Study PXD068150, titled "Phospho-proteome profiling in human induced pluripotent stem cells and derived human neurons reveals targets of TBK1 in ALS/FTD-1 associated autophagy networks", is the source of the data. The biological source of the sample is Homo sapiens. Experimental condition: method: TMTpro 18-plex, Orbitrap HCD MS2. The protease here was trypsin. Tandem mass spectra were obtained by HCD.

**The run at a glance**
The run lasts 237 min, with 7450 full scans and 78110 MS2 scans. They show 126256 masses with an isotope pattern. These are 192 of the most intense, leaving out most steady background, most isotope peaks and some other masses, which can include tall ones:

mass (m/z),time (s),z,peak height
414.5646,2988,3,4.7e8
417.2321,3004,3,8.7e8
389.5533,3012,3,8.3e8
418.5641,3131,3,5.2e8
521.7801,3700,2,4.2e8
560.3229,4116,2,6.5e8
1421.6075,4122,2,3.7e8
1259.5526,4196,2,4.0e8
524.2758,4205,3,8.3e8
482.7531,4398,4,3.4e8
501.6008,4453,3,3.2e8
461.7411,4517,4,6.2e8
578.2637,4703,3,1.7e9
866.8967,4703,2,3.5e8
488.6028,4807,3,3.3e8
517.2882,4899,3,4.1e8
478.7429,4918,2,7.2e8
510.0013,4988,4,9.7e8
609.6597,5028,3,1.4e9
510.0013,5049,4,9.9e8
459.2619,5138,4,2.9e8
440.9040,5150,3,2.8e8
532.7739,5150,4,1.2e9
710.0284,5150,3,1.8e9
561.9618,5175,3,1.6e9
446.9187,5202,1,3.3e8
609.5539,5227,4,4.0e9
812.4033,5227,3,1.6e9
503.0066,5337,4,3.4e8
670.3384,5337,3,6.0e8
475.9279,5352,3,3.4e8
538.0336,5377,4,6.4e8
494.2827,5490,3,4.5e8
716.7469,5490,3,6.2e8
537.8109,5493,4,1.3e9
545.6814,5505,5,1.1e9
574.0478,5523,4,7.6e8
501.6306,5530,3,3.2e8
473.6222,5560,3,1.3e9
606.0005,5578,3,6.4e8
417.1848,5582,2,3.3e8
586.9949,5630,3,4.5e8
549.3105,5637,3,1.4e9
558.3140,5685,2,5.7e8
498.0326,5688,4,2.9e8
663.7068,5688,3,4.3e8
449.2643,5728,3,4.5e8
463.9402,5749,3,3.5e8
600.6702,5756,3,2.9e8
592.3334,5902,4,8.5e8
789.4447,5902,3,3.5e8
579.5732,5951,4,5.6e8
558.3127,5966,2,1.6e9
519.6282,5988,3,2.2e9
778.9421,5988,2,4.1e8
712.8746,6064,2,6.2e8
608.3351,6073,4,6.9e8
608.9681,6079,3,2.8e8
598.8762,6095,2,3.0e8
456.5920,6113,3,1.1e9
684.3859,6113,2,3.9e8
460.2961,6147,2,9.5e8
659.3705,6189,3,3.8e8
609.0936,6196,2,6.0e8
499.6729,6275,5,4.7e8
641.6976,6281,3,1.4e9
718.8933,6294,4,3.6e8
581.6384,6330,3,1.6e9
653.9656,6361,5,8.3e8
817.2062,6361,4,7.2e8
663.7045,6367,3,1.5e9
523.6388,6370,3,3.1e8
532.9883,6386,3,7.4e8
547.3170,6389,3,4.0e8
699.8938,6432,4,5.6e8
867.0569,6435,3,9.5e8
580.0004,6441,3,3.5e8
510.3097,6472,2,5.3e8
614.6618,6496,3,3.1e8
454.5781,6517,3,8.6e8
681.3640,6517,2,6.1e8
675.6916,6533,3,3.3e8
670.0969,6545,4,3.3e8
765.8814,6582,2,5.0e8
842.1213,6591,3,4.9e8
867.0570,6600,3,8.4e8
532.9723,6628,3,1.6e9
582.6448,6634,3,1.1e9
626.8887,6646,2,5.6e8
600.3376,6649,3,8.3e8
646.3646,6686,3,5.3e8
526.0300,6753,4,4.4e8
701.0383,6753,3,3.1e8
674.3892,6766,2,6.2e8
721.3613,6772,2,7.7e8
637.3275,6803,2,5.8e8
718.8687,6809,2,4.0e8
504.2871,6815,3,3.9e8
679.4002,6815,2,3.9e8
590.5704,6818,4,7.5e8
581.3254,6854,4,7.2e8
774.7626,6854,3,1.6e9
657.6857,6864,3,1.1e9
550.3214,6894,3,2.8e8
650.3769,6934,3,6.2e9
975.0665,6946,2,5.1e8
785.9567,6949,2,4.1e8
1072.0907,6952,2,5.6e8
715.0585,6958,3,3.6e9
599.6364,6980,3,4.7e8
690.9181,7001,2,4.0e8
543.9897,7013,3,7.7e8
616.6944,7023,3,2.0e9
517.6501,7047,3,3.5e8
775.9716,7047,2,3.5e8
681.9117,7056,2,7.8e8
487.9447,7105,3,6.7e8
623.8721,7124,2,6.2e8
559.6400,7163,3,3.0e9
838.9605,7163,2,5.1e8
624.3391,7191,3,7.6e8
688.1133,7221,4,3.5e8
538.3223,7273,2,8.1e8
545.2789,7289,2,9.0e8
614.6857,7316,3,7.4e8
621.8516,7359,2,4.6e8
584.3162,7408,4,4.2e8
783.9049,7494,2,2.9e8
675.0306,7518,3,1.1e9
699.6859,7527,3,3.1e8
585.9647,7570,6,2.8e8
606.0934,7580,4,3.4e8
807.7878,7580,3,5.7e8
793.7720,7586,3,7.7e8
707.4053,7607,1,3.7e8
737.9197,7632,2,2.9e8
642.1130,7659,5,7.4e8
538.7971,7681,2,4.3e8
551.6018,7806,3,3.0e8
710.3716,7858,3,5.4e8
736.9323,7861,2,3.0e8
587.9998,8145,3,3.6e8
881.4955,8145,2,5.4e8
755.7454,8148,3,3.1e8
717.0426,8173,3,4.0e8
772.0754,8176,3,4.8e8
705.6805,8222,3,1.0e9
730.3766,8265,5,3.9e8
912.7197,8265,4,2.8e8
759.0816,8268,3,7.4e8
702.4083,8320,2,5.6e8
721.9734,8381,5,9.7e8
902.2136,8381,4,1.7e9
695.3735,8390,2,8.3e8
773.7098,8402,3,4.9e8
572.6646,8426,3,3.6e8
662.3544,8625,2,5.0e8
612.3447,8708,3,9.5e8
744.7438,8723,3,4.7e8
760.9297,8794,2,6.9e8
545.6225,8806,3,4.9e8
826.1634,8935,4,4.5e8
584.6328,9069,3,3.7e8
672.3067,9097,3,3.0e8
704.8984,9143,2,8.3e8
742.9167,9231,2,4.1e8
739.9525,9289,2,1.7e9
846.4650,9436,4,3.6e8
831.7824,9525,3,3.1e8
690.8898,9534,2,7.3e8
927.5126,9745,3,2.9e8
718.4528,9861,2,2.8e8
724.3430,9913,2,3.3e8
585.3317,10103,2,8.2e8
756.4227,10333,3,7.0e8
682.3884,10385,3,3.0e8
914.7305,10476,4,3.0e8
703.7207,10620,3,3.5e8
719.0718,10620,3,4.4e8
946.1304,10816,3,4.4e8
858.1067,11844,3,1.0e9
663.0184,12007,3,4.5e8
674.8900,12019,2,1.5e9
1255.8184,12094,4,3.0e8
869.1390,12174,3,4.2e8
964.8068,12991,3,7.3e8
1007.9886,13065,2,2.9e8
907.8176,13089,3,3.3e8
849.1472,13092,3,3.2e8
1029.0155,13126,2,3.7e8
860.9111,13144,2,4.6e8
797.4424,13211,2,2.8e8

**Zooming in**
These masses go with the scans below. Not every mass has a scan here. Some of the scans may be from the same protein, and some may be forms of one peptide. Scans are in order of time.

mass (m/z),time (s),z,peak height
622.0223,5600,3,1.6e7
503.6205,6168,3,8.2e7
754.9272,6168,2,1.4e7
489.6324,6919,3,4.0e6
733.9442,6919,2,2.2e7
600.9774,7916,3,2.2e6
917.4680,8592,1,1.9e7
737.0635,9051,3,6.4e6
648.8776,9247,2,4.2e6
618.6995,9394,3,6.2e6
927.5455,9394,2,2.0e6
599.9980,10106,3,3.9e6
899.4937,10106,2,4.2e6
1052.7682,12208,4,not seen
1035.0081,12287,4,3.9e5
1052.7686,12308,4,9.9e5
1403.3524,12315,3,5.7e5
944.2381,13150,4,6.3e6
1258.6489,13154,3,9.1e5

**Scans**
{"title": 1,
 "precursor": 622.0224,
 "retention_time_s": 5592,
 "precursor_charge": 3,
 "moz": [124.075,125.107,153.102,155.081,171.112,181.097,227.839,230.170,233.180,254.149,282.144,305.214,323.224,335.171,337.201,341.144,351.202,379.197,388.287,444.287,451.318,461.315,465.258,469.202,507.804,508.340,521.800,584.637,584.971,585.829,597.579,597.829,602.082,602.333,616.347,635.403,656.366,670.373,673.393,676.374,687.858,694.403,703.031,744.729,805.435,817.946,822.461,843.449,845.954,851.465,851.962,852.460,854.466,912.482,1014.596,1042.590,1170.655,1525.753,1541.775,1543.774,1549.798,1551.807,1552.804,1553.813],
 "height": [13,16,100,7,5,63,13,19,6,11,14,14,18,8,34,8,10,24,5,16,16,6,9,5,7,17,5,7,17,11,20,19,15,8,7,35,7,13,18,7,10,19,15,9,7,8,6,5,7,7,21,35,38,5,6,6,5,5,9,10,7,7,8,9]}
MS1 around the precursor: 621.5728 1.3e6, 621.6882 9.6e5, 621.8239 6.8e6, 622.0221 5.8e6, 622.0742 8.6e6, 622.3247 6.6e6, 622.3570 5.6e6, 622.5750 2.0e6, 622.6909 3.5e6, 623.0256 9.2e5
Interpreted peaks: 451.318: y1, 508.340: y2, 694.403: y4, 822.461: y5, 461.315: b1, 673.393: b3, 337.201: b3++, 465.258: b5++, 1042.590: b6, 521.800: b6++, 1170.655: b7, 585.829: b7++, 805.435: y5-NH3, 656.366: b3-NH3, 912.482: b5-NH3, 1014.596: a6, 616.347: precursor-NH3+++, 305.214: cleaved tag
Call: [TMTpro]-RPDQQLQGEGK[TMTpro]
Confidence in the match: 99%
Source protein: SERPINE1 mRNA-binding protein 1 (SERBP1, Q8NC51)

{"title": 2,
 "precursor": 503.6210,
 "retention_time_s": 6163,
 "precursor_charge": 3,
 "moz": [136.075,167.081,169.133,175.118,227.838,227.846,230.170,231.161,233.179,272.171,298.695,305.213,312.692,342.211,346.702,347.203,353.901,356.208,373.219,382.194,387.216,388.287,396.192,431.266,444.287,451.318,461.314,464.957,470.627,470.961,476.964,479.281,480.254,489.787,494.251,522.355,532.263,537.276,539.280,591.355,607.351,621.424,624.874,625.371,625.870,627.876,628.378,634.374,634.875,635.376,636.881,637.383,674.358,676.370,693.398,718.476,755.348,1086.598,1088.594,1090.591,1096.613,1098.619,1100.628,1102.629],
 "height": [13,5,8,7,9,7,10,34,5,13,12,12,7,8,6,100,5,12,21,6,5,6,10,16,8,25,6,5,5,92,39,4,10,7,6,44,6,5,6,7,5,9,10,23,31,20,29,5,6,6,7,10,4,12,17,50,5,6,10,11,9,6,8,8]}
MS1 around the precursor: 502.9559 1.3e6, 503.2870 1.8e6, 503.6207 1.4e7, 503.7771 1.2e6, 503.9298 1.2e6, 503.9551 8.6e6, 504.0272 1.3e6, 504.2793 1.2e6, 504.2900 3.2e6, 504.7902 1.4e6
Interpreted peaks: 451.318: y1, 522.355: y2, 621.424: y3, 718.476: y4, 461.314: b1, 231.161: b1++, 312.692: b2++, 396.192: b3++, 494.251: b5++, 607.351: b2-NH3, 693.398: b3-H3PO4, 347.203: b3-H3PO4++, 470.961: precursor-H3PO4+++, 136.075: Y immonium, 305.213: cleaved tag
Call: [TMTpro]-RYS[Phospho]PVAK[TMTpro]
Confidence in the match: 99%
Source protein: Disks large homolog 4 (DLG4, P78352)

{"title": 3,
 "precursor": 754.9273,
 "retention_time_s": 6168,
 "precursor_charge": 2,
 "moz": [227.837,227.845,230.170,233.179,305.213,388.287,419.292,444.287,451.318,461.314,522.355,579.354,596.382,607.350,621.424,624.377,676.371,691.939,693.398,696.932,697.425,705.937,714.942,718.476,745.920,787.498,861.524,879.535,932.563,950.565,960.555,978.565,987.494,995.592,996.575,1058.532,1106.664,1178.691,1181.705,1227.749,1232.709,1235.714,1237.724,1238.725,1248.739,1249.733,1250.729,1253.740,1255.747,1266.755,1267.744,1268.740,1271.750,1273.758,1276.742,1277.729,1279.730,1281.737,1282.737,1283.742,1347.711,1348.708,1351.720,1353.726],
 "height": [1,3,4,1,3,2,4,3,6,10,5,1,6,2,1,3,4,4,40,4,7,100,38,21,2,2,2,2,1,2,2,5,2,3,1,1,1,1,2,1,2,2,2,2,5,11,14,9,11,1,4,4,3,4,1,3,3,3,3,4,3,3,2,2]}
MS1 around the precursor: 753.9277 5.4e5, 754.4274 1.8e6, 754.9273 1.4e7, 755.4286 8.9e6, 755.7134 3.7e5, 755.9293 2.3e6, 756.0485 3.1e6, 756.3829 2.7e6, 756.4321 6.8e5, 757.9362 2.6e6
Same neutral mass as scan 2, at another charge and at about the same time. Recurring here: that scan's b1, y1, y2, y3 and y4.
Interpreted peaks: 451.318: y1, 522.355: y2, 621.424: y3, 718.476: y4, 461.314: b1, 624.377: b2, 987.494: b5, 1058.532: b6, 787.498: y5-H3PO4, 950.565: y6-H3PO4, 607.350: b2-NH3, 693.398: b3-H3PO4, 960.555: b6-H3PO4, 596.382: a2, 705.937: precursor-H3PO4++, 745.920: precursor-H2O++, 305.213: cleaved tag
Call: [TMTpro]-RYS[Phospho]PVAK[TMTpro]
Confidence in the match: 99%
Source protein: Disks large homolog 4 (DLG4, P78352)

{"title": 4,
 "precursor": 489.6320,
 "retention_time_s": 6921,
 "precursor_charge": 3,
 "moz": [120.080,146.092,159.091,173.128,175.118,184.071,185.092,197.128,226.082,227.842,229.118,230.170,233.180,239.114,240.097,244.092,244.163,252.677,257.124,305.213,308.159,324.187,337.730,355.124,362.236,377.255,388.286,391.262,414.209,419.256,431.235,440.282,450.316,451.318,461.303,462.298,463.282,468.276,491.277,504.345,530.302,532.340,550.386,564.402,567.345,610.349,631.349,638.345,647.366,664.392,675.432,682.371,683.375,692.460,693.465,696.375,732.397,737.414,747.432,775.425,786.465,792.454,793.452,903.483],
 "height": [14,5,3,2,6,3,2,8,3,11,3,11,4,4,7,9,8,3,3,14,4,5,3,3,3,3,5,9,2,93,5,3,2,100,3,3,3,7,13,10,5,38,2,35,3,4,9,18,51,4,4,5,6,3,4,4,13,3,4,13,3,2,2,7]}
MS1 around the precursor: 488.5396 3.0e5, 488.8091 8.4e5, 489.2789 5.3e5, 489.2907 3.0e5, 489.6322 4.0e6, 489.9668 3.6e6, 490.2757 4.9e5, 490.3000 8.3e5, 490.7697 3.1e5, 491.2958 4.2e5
Interpreted peaks: 451.318: y1, 564.402: y2, 692.460: y3, 468.276: y5++, 419.256: b1, 532.340: b2, 647.366: b3, 775.425: b4, 903.483: b5, 675.432: y3-NH3, 391.262: a1, 504.345: a2, 747.432: a4, 229.118: int. ID, 244.092: int. DQ, 257.124: int. QQ, 305.213: cleaved tag
Call: [TMTpro]-NIDQQIK[TMTpro]
Confidence in the match: 99%
Source protein: Pre-mRNA-splicing factor 38B (PRPF38B, Q5VTL8)
Probably mixed in: [TMTpro]-GEFVTTVQQR, 3+, precursor 490.27. Ions: 175.118: y1, 431.235: y3, 491.277: b2, 530.302: y4, 631.349: y5, 638.345: b3, 732.397: y6, 737.414: b4

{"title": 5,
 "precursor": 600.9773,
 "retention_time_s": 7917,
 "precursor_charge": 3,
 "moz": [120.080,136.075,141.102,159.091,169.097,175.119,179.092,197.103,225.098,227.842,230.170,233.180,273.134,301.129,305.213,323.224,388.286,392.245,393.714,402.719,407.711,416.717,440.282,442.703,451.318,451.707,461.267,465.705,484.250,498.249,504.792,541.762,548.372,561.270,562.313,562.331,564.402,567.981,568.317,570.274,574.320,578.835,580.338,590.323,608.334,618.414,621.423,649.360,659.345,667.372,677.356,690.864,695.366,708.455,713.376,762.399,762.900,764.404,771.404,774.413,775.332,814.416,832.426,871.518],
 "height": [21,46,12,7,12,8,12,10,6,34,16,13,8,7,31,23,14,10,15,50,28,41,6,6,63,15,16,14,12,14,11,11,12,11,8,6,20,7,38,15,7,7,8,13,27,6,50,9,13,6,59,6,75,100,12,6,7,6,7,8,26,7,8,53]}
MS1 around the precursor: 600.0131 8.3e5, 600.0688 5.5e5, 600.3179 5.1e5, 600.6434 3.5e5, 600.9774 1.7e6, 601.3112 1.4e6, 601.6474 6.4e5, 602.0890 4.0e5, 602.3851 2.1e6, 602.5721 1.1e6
Interpreted peaks: 451.318: y1, 564.402: y2, 621.423: y3, 708.455: y4, 871.518: y5, 504.792: y6++, 392.245: b1, 465.705: b5++, 461.267: b2-H3PO4, 608.334: b3-H3PO4, 695.366: b4-H3PO4, 775.332: b4-H2O, 832.426: b5-H3PO4, 416.717: b5-H3PO4++, 498.249: b6-H3PO4++, 541.762: b7-H3PO4++, 570.274: b8-H3PO4++, 568.317: precursor-H3PO4+++, 197.103: int. SH-CO, 225.098: int. SH, 273.134: int. HY-CO, 301.129: int. HY, 120.080: F immonium, 136.075: Y immonium, 305.213: cleaved tag
Call: [TMTpro]-SS[Phospho]FSHYSGLK[TMTpro]
Confidence in the match: 90%
Also possible: [TMTpro]-S[Phospho]SFSHYSGLK[TMTpro], 5%
The doubt is over which residue is modified.
Source protein: SERPINE1 mRNA-binding protein 1 (SERBP1, Q8NC51)

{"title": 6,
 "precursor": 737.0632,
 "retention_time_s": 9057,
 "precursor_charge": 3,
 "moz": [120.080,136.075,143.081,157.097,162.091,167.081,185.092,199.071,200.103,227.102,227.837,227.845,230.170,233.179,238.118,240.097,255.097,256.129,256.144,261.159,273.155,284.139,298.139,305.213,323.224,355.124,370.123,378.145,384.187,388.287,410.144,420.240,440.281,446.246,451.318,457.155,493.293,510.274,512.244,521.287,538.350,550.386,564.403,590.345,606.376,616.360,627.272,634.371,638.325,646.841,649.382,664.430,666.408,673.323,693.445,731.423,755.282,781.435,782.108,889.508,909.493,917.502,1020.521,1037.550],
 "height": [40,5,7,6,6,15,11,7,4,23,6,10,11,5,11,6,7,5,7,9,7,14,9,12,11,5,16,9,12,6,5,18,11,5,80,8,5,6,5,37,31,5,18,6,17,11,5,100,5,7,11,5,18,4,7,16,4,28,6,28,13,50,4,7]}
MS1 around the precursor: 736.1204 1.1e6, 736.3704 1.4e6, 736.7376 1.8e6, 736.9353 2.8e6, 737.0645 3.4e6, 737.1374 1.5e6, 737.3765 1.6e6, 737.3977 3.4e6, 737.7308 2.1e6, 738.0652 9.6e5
Interpreted peaks: 451.318: y1, 538.350: y2, 666.408: y3, 781.435: y4, 909.493: y5, 1037.550: y6, 646.841: y9++, 420.240: b1, 521.287: b2, 634.371: b3, 731.423: b4, 917.502: b5, 649.382: y3-NH3, 446.246: y5-H2O++, 1020.521: y6-NH3, 510.274: y6-H2O++, 638.325: y9-NH3++, 616.360: b3-H2O, 493.293: a2, 606.376: a3, 889.508: a5, 157.097: int. PS-CO, 167.081: int. PS-H2O, 185.092: int. PS, 200.103: int. AQ, 238.118: int. PSA-H2O, 256.129: int. PSA, 256.144: int. PW-CO, 284.139: int. PW, 384.187: int. PSAQ, 512.244: int. PSAQQ, 627.272: int. PSAQQD, 305.213: cleaved tag
Call: [TMTpro]-DTLPWPSAQQDQSK[TMTpro]
Confidence in the match: 99%
Source protein: Neuron navigator 1 (NAV1, Q8NEY1)

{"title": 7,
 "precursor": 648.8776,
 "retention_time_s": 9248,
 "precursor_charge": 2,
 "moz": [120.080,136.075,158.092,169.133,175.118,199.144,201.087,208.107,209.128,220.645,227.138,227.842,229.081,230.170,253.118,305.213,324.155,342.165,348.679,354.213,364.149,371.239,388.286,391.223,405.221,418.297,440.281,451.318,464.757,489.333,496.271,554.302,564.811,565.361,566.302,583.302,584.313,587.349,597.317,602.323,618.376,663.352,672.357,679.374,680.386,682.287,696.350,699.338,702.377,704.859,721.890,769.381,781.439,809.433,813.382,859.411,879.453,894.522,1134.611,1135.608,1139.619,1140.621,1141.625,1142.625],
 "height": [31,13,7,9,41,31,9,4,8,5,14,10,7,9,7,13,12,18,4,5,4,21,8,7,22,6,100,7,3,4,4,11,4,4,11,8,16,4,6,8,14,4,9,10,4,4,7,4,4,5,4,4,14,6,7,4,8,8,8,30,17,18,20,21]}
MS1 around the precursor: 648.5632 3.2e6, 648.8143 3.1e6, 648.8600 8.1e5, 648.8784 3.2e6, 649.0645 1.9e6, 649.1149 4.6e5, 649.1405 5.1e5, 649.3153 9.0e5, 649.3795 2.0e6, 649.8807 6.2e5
Interpreted peaks: 175.118: y1, 679.374: y5, 879.453: y7, 418.297: b1, 489.333: b2, 618.376: b3, 781.439: b4, 894.522: b5, 158.092: y1-NH3, 136.075: Y immonium, 305.213: cleaved tag
Call: [TMTpro]-LAEYLVER
Confidence in the match: 70%
Source protein: Neuron navigator 1 (NAV1, Q8NEY1), if the peptide is right

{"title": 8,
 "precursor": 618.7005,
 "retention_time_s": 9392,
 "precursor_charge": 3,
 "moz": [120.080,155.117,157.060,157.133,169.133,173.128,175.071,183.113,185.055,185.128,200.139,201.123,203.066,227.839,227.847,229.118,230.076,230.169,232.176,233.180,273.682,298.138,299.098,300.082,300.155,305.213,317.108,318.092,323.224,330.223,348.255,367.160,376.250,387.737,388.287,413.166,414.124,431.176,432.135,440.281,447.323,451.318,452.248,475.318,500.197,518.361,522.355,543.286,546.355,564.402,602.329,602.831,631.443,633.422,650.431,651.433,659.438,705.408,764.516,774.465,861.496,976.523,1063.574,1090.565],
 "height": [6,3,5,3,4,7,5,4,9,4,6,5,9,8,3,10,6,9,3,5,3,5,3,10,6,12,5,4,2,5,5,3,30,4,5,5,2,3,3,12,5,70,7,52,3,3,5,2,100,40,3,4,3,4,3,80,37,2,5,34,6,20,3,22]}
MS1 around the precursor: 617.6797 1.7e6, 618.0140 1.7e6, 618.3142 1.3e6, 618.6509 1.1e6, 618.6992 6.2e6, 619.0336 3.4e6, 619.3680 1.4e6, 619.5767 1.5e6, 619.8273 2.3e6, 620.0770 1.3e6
Interpreted peaks: 451.318: y1, 564.402: y2, 651.433: y3, 764.516: y4, 376.250: b1, 475.318: b2, 546.355: b3, 659.438: b4, 774.465: b5, 861.496: b6, 976.523: b7, 1090.565: b8, 633.422: y3-H2O, 348.255: a1, 447.323: a2, 518.361: a3, 631.443: a4, 157.133: int. AL-CO, 173.128: int. IS-CO, 175.071: int. DS-CO, 183.113: int. IS-H2O, 185.055: int. DS-H2O, 185.128: int. AL, 201.123: int. IS, 203.066: int. DS, 229.118: int. LD, 230.076: int. DN, 299.098: int. SDN-H2O, 300.082: int. DSD-H2O, 300.155: int. ALD, 317.108: int. SDN, 318.092: int. DSD, 431.176: int. LDSD, 432.135: int. DSDN, 305.213: cleaved tag
Call: [TMTpro]-AVALDSDNISLK[TMTpro]
Confidence in the match: 99%
Source protein: Neuron navigator 1 (NAV1, Q8NEY1)

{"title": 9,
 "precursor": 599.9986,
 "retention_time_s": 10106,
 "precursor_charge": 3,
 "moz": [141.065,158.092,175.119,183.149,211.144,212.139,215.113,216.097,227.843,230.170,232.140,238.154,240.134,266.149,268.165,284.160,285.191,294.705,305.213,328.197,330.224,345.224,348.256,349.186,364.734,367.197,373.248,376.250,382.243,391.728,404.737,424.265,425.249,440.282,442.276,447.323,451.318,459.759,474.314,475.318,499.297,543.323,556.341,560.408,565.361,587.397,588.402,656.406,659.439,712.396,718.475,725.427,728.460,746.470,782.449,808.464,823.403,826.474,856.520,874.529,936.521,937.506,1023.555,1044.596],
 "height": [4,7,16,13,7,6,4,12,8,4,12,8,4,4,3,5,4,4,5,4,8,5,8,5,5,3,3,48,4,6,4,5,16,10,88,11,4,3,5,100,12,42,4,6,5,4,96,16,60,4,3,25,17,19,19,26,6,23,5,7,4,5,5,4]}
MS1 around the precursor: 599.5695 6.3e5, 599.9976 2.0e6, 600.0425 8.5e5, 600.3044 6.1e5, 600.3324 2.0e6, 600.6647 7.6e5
Interpreted peaks: 175.119: y1, 232.140: y2, 345.224: y3, 442.276: y4, 543.323: y5, 656.406: y6, 823.403: y7, 376.250: b1, 475.318: b2, 588.402: b3, 659.439: b4, 746.470: b5, 874.529: b6, 158.092: y1-NH3, 215.113: y2-NH3, 328.197: y3-NH3, 424.265: y4-H2O, 425.249: y4-NH3, 725.427: y7-H3PO4, 826.474: y8-H3PO4, 728.460: b5-H2O, 856.520: b6-H2O, 1044.596: b8-H3PO4, 348.256: a1, 447.323: a2, 560.408: a3, 718.475: a5, 183.149: int. PL-CO, 211.144: int. PL, 216.097: int. SQ, 268.165: int. PLG, 305.213: cleaved tag
Call: [TMTpro]-AVLASQTS[Phospho]LTPLGR
Confidence in the match: 99%
Source protein: Syntaxin-binding protein 4 (STXBP4, Q6ZWJ1)

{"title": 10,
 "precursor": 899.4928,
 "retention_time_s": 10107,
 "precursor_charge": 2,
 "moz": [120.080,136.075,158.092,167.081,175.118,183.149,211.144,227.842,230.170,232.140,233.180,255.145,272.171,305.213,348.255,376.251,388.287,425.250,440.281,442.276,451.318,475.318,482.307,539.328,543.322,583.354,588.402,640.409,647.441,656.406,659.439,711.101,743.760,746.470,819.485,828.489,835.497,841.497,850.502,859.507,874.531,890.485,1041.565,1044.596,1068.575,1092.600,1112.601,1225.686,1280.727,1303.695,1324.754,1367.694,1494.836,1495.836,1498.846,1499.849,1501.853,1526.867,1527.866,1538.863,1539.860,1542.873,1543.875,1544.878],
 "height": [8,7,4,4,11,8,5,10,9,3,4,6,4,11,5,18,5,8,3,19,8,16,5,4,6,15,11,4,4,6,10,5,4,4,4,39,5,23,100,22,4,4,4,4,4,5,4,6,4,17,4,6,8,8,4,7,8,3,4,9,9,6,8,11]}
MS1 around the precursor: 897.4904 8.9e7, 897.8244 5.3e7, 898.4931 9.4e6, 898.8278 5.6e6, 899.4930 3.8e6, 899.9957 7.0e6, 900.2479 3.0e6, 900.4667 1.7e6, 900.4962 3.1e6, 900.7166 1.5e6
The same neutral mass as scan 9, in a different charge state and at about the same time. The peaks in common include scan 9's b4, b5, b6, y1, y2, y4, y5 and y6.
Interpreted peaks: 175.118: y1, 232.140: y2, 442.276: y4, 543.322: y5, 656.406: y6, 376.251: b1, 475.318: b2, 588.402: b3, 659.439: b4, 746.470: b5, 874.531: b6, 158.092: y1-NH3, 425.250: y4-NH3, 1041.565: y10-H3PO4, 1112.601: y11-H3PO4, 1225.686: y12-H3PO4, 1324.754: y13-H3PO4, 1044.596: b8-H3PO4, 348.255: a1, 850.502: precursor-H3PO4++, 890.485: precursor-H2O++, 183.149: int. PL-CO, 211.144: int. PL, 305.213: cleaved tag
Call: [TMTpro]-AVLASQTS[Phospho]LTPLGR
Confidence in the match: 70%
Also possible: [TMTpro]-AVLASQT[Phospho]SLTPLGR, 25%
The doubt is over which residue is modified.
Source protein: Syntaxin-binding protein 4 (STXBP4, Q6ZWJ1)

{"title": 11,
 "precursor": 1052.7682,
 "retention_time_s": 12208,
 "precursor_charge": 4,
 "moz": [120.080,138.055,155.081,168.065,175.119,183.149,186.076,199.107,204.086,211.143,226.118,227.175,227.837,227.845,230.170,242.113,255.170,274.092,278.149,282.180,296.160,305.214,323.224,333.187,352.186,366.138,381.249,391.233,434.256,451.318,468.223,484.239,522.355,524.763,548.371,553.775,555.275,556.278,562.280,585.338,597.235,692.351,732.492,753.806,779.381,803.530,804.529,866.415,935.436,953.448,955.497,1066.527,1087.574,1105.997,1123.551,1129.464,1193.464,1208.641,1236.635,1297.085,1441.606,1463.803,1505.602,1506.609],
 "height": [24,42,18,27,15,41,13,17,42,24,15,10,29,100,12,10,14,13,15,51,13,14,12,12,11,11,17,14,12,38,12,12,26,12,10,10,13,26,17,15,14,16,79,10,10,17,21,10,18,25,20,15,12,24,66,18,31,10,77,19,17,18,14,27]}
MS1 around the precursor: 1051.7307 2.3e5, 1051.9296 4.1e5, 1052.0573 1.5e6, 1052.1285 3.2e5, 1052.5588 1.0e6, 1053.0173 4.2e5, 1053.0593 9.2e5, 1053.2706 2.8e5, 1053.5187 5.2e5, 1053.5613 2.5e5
Interpreted peaks: 175.119: y1, 1193.464: y10, 597.235: y10++, 1505.602: y14, 434.256: b1, 692.351: b4, 779.381: b5, 866.415: b6, 953.448: b7, 1066.527: b8, 1123.551: b9, 1236.635: b10, 1129.464: y10-CH4SO, 1441.606: y14-CH4SO, 935.436: b7-H2O, 1208.641: a10, 226.118: int. GPA, 242.113: int. PGS, 278.149: int. PTP-H2O, 282.180: int. PIA, 296.160: int. PTP, 381.249: int. IGIP, 305.214: cleaved tag
Call: [TMTpro]-ENSGSSSIGIPIAVPTPSPPTIGPAAPGSAPGSQY[Phospho]GTM[Oxidation]TR
Confidence in the match: 90%
Source protein: a variant or close relative of Isoform 2 of Abl interactor 1 (ABI1, Q8IZP0-2)

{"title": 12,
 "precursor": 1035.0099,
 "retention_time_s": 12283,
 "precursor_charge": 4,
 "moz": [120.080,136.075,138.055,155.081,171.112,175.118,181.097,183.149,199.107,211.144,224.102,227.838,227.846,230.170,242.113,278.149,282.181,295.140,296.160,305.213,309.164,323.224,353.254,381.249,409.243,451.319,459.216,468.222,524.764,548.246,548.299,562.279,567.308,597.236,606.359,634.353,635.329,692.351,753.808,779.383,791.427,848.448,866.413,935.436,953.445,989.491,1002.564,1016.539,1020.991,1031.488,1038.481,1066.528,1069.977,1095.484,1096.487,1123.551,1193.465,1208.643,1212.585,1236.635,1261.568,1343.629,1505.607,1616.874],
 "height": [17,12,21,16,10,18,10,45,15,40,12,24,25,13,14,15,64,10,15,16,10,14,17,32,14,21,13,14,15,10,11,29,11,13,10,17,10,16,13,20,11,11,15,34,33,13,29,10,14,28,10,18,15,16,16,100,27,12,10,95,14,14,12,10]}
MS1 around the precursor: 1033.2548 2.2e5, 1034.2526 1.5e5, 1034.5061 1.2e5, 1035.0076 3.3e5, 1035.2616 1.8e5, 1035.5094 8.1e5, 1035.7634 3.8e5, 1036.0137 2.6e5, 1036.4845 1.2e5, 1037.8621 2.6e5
Interpreted peaks: 175.118: y1, 1193.465: y10, 597.236: y10++, 1505.607: y14, 1069.977: y21++, 548.299: b2, 635.329: b3, 692.351: b4, 779.383: b5, 866.413: b6, 953.445: b7, 1066.528: b8, 1123.551: b9, 1236.635: b10, 1616.874: b14, 1095.484: y10-H3PO4, 548.246: y10-H3PO4++, 1020.991: y21-H3PO4++, 935.436: b7-H2O, 1208.643: a10, 224.102: int. PGS-H2O, 242.113: int. PGS, 278.149: int. PTP-H2O, 282.181: int. PIA, 296.160: int. PTP, 381.249: int. IGIP, 409.243: int. PPTI, 136.075: Y immonium, 305.213: cleaved tag, 1096.487: y10-H3PO4 isotope
Call: [TMTpro]-ENSGSSSIGIPIAVPTPSPPTIGPAPGSAPGSQYGT[Phospho]M[Oxidation]TR
Confidence in the match: 40%
Also possible: [TMTpro]-ENSGSSSIGIPIAVPTPSPPTIGPAPGSAPGSQYGTM[Oxidation]T[Phospho]R, 25%; [TMTpro]-ENSGSSSIGIPIAVPTPSPPTIGPAPGSAPGS[Phospho]QYGTM[Oxidation]TR, 25%
The doubt is over which residue is modified.
Source protein: Isoform 2 of Abl interactor 1 (ABI1, Q8IZP0-2)

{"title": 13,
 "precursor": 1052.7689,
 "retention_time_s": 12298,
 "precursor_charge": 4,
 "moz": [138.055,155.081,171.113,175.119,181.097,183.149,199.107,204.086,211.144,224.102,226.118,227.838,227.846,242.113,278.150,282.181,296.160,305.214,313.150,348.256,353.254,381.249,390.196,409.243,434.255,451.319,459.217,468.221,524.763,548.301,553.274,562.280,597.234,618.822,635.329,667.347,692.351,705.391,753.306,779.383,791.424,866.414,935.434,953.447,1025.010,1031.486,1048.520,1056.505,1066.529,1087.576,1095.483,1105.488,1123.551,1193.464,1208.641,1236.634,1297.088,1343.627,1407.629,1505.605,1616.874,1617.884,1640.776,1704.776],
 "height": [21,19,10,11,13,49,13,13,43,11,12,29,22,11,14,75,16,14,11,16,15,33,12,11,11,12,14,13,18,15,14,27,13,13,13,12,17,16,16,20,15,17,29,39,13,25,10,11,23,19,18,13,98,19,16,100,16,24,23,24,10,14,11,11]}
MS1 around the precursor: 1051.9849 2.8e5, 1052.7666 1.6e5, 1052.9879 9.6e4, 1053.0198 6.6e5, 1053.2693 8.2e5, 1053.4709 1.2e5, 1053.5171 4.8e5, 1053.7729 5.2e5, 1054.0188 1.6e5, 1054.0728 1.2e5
Interpreted peaks: 175.119: y1, 1193.464: y10, 597.234: y10++, 1505.605: y14, 753.306: y14++, 1105.488: y22++, 434.255: b1, 548.301: b2, 635.329: b3, 692.351: b4, 779.383: b5, 866.414: b6, 953.447: b7, 1066.529: b8, 1123.551: b9, 1236.634: b10, 1616.874: b14, 1095.483: y10-H3PO4, 1407.629: y14-H3PO4, 1056.505: y22-H3PO4++, 935.434: b7-H2O, 1208.641: a10, 155.081: int. GP, 171.113: int. IG, 181.097: int. PT-H2O, 183.149: int. IP-CO, 199.107: int. PT, 211.144: int. IP, 224.102: int. PGS-H2O, 226.118: int. GPA, 242.113: int. PGS, 278.150: int. PTP-H2O, 282.181: int. PIA, 296.160: int. PTP, 313.150: int. APGS, 381.249: int. IGIP, 409.243: int. PPTI, 305.214: cleaved tag, 1617.884: b14 isotope
Call: [TMTpro]-ENSGSSSIGIPIAVPTPSPPTIGPAAPGSAPGSQYGT[Phospho]M[Oxidation]TR
Confidence in the match: 35%
Also possible: [TMTpro]-ENSGSSSIGIPIAVPTPSPPTIGPAAPGSAPGSQYGTM[Oxidation]T[Phospho]R, 30%; [TMTpro]-ENSGSSSIGIPIAVPTPSPPTIGPAAPGSAPGS[Phospho]QYGTM[Oxidation]TR, 25%
The doubt is over which residue is modified.
Source protein: a variant or close relative of Isoform 2 of Abl interactor 1 (ABI1, Q8IZP0-2)

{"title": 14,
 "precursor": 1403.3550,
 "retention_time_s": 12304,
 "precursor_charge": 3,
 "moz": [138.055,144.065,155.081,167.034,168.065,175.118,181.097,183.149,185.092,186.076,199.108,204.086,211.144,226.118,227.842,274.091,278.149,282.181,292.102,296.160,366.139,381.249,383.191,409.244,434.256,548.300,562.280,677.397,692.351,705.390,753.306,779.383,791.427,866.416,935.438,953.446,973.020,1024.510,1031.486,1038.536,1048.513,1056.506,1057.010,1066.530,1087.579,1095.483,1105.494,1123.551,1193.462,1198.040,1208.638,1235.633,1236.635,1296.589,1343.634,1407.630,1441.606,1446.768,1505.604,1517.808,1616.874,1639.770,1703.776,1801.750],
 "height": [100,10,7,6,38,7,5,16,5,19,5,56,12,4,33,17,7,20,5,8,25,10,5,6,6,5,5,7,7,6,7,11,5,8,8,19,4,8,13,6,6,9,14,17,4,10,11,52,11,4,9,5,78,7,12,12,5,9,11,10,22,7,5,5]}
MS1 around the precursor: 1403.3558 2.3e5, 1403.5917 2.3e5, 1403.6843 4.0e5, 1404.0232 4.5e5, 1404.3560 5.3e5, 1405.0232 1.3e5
Interpreted peaks: 175.118: y1, 1193.462: y10, 1505.604: y14, 753.306: y14++, 1801.750: y18, 1105.494: y22++, 1296.589: y26++, 434.256: b1, 548.300: b2, 692.351: b4, 779.383: b5, 866.416: b6, 953.446: b7, 1066.530: b8, 1123.551: b9, 1236.635: b10, 1446.768: b12, 1517.808: b13, 1616.874: b14, 1095.483: y10-H3PO4, 1407.630: y14-H3PO4, 1441.606: y14-CH4SO, 1703.776: y18-H3PO4, 1056.506: y22-H3PO4++, 935.438: b7-H2O, 1048.513: b8-H2O, 1038.536: a8, 1208.638: a10, 226.118: int. GPA, 278.149: int. PTP-H2O, 282.181: int. PIA, 296.160: int. PTP, 381.249: int. IGIP, 383.191: int. PTPS, 409.244: int. PPTI, 1057.010: y22-H3PO4++ isotope
Call: [TMTpro]-ENSGSSSIGIPIAVPTPSPPTIGPAAPGSAPGS[Phospho]QYGTM[Oxidation]TR
Confidence in the match: 35%
Also possible: [TMTpro]-ENSGSSSIGIPIAVPTPSPPTIGPAAPGSAPGSQYGT[Phospho]M[Oxidation]TR, 35%; [TMTpro]-ENSGSSSIGIPIAVPTPSPPTIGPAAPGSAPGSQYGTM[Oxidation]T[Phospho]R, 20%
The doubt is over which residue is modified.
Source protein: a variant or close relative of Isoform 2 of Abl interactor 1 (ABI1, Q8IZP0-2)

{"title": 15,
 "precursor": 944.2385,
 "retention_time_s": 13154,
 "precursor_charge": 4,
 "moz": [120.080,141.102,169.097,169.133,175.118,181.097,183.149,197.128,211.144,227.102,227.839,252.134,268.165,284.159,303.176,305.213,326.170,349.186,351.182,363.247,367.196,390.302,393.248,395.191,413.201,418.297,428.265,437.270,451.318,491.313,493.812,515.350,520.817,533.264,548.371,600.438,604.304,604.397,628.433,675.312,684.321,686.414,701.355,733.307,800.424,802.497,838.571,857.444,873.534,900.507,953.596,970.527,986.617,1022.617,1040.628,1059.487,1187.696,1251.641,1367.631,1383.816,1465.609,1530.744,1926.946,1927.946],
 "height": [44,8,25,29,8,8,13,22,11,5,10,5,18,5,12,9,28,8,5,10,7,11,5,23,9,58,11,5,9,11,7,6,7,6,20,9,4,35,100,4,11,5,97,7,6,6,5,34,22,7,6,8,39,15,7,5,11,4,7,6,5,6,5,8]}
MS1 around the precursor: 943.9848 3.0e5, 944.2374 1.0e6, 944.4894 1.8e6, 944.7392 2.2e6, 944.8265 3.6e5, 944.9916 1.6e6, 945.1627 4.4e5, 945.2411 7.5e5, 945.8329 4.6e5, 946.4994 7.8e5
Interpreted peaks: 175.118: y1, 303.176: y2, 533.264: y4, 604.304: y5, 701.355: y6, 351.182: y6++, 800.424: y7, 857.444: y8, 970.527: y9, 1530.744: y15, 1926.946: y19, 418.297: b1, 515.350: b2, 628.433: b3, 838.571: b5, 953.596: b6, 1040.628: b7, 1187.696: b8, 1383.816: b10, 1022.617: b7-H2O, 390.302: a1, 600.438: a3, 141.102: int. PA-CO, 169.097: int. PA, 169.133: int. PV-CO, 183.149: int. PL-CO, 197.128: int. PV, 211.144: int. PL, 227.102: int. PE, 268.165: int. VPA, 284.159: int. PVS, 326.170: int. PLD, 393.248: int. PVPV, 413.201: int. PLDS, 120.080: F immonium, 305.213: cleaved tag, 1927.946: y19 isotope
Call: [TMTpro]-IPLPLDSFPVPVST[Phospho]PEGLGTSSNNLGVPATEQR
Confidence in the match: 60%
Also possible: [TMTpro]-IPLPLDSFPVPVS[Phospho]TPEGLGTSSNNLGVPATEQR, 35%
The doubt is over which residue is modified.
Source protein: Centrosomal protein of 78 kDa (CEP78, Q5JTW2)

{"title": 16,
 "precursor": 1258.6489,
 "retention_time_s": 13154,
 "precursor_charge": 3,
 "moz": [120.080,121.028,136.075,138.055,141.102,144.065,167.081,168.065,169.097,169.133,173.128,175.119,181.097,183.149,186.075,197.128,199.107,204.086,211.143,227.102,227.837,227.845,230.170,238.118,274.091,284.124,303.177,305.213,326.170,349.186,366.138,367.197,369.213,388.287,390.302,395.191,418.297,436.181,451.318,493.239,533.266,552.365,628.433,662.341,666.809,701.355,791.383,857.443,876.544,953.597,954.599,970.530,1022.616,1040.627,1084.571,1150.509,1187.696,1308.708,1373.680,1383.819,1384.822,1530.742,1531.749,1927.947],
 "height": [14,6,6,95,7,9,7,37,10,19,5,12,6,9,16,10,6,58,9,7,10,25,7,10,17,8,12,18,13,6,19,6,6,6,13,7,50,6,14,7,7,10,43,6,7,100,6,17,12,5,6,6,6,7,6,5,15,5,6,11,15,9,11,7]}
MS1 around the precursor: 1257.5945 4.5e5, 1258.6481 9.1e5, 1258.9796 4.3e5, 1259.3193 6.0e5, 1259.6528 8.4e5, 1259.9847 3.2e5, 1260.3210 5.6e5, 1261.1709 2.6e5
Interpreted peaks: 175.119: y1, 303.177: y2, 533.266: y4, 701.355: y6, 857.443: y8, 970.530: y9, 1084.571: y10, 1530.742: y15, 418.297: b1, 628.433: b3, 953.597: b6, 1040.627: b7, 1187.696: b8, 1383.819: b10, 1022.616: b7-H2O, 390.302: a1, 284.124: int. PEG, 326.170: int. PLD, 369.213: int. VPAT, 120.080: F immonium, 305.213: cleaved tag, 954.599: b6 isotope, 1384.822: b10 isotope, 1531.749: y15 isotope
Call: [TMTpro]-IPLPLDSFPVPVST[Phospho]PEGLGTSSNNLGVPATEQR
Confidence in the match: 50%
Also possible: [TMTpro]-IPLPLDSFPVPVS[Phospho]TPEGLGTSSNNLGVPATEQR, 30%
The doubt is over which residue is modified.
Source protein: Centrosomal protein of 78 kDa (CEP78, Q5JTW2), if the peptide is right

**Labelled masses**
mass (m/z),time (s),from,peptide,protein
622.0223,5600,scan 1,[TMTpro]-RPDQQLQGEGK[TMTpro],SERBP1
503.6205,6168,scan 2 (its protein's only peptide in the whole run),[TMTpro]-RYS[Phospho]PVAK[TMTpro],DLG4 (rests on one peptide)
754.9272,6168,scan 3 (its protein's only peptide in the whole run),[TMTpro]-RYS[Phospho]PVAK[TMTpro],DLG4 (rests on one peptide)
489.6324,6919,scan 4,[TMTpro]-NIDQQIK[TMTpro],PRPF38B
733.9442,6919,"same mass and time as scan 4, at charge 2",[TMTpro]-NIDQQIK[TMTpro],PRPF38B
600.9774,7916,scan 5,[TMTpro]-SS[Phospho]FSHYSGLK[TMTpro] (site uncertain),SERBP1
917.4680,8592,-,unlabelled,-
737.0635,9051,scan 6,[TMTpro]-DTLPWPSAQQDQSK[TMTpro],NAV1
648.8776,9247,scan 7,[TMTpro]-LAEYLVER (uncertain),"NAV1, if the peptide is right"
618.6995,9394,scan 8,[TMTpro]-AVALDSDNISLK[TMTpro],NAV1
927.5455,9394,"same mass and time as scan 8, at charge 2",[TMTpro]-AVALDSDNISLK[TMTpro],NAV1
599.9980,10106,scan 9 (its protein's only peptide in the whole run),[TMTpro]-AVLASQTS[Phospho]LTPLGR,STXBP4 (rests on one peptide)
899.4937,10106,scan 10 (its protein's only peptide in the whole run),[TMTpro]-AVLASQTS[Phospho]LTPLGR (site uncertain),STXBP4 (rests on one peptide)
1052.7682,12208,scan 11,[TMTpro]-ENSGSSSIGIPIAVPTPSPPTIGPAAPGSAPGSQY[Phospho]GTM[Oxidation]TR,a variant or close relative of ABI1
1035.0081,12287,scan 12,[TMTpro]-ENSGSSSIGIPIAVPTPSPPTIGPAPGSAPGSQYGT[Phospho]M[Oxidation]TR (site uncertain),ABI1
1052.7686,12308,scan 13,[TMTpro]-ENSGSSSIGIPIAVPTPSPPTIGPAAPGSAPGSQYGT[Phospho]M[Oxidation]TR (site uncertain),a variant or close relative of ABI1
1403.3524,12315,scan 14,[TMTpro]-ENSGSSSIGIPIAVPTPSPPTIGPAAPGSAPGS[Phospho]QYGTM[Oxidation]TR (site uncertain),a variant or close relative of ABI1
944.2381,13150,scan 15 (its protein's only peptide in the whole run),[TMTpro]-IPLPLDSFPVPVST[Phospho]PEGLGTSSNNLGVPATEQR (site uncertain),CEP78 (rests on one peptide)
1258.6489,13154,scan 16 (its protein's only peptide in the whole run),[TMTpro]-IPLPLDSFPVPVST[Phospho]PEGLGTSSNNLGVPATEQR (uncertain),"CEP78, if the peptide is right (rests on one peptide)"

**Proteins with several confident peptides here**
- Scans 1 and 5: 2 peptides of SERPINE1 mRNA-binding protein 1 (SERBP1, Q8NC51). These scans cover residues 112-122 and 202-211 of its 408 residues.
- Scans 6 and 8: 2 peptides of Neuron navigator 1 (NAV1, Q8NEY1). These scans cover residues 745-756 and 1797-1810 of its 1877 residues. Scan 7 may belong here too.
- Scans 11, 12, 13 and 14: 2 peptides of Isoform 2 of Abl interactor 1 (ABI1, Q8IZP0-2) or of its close relatives.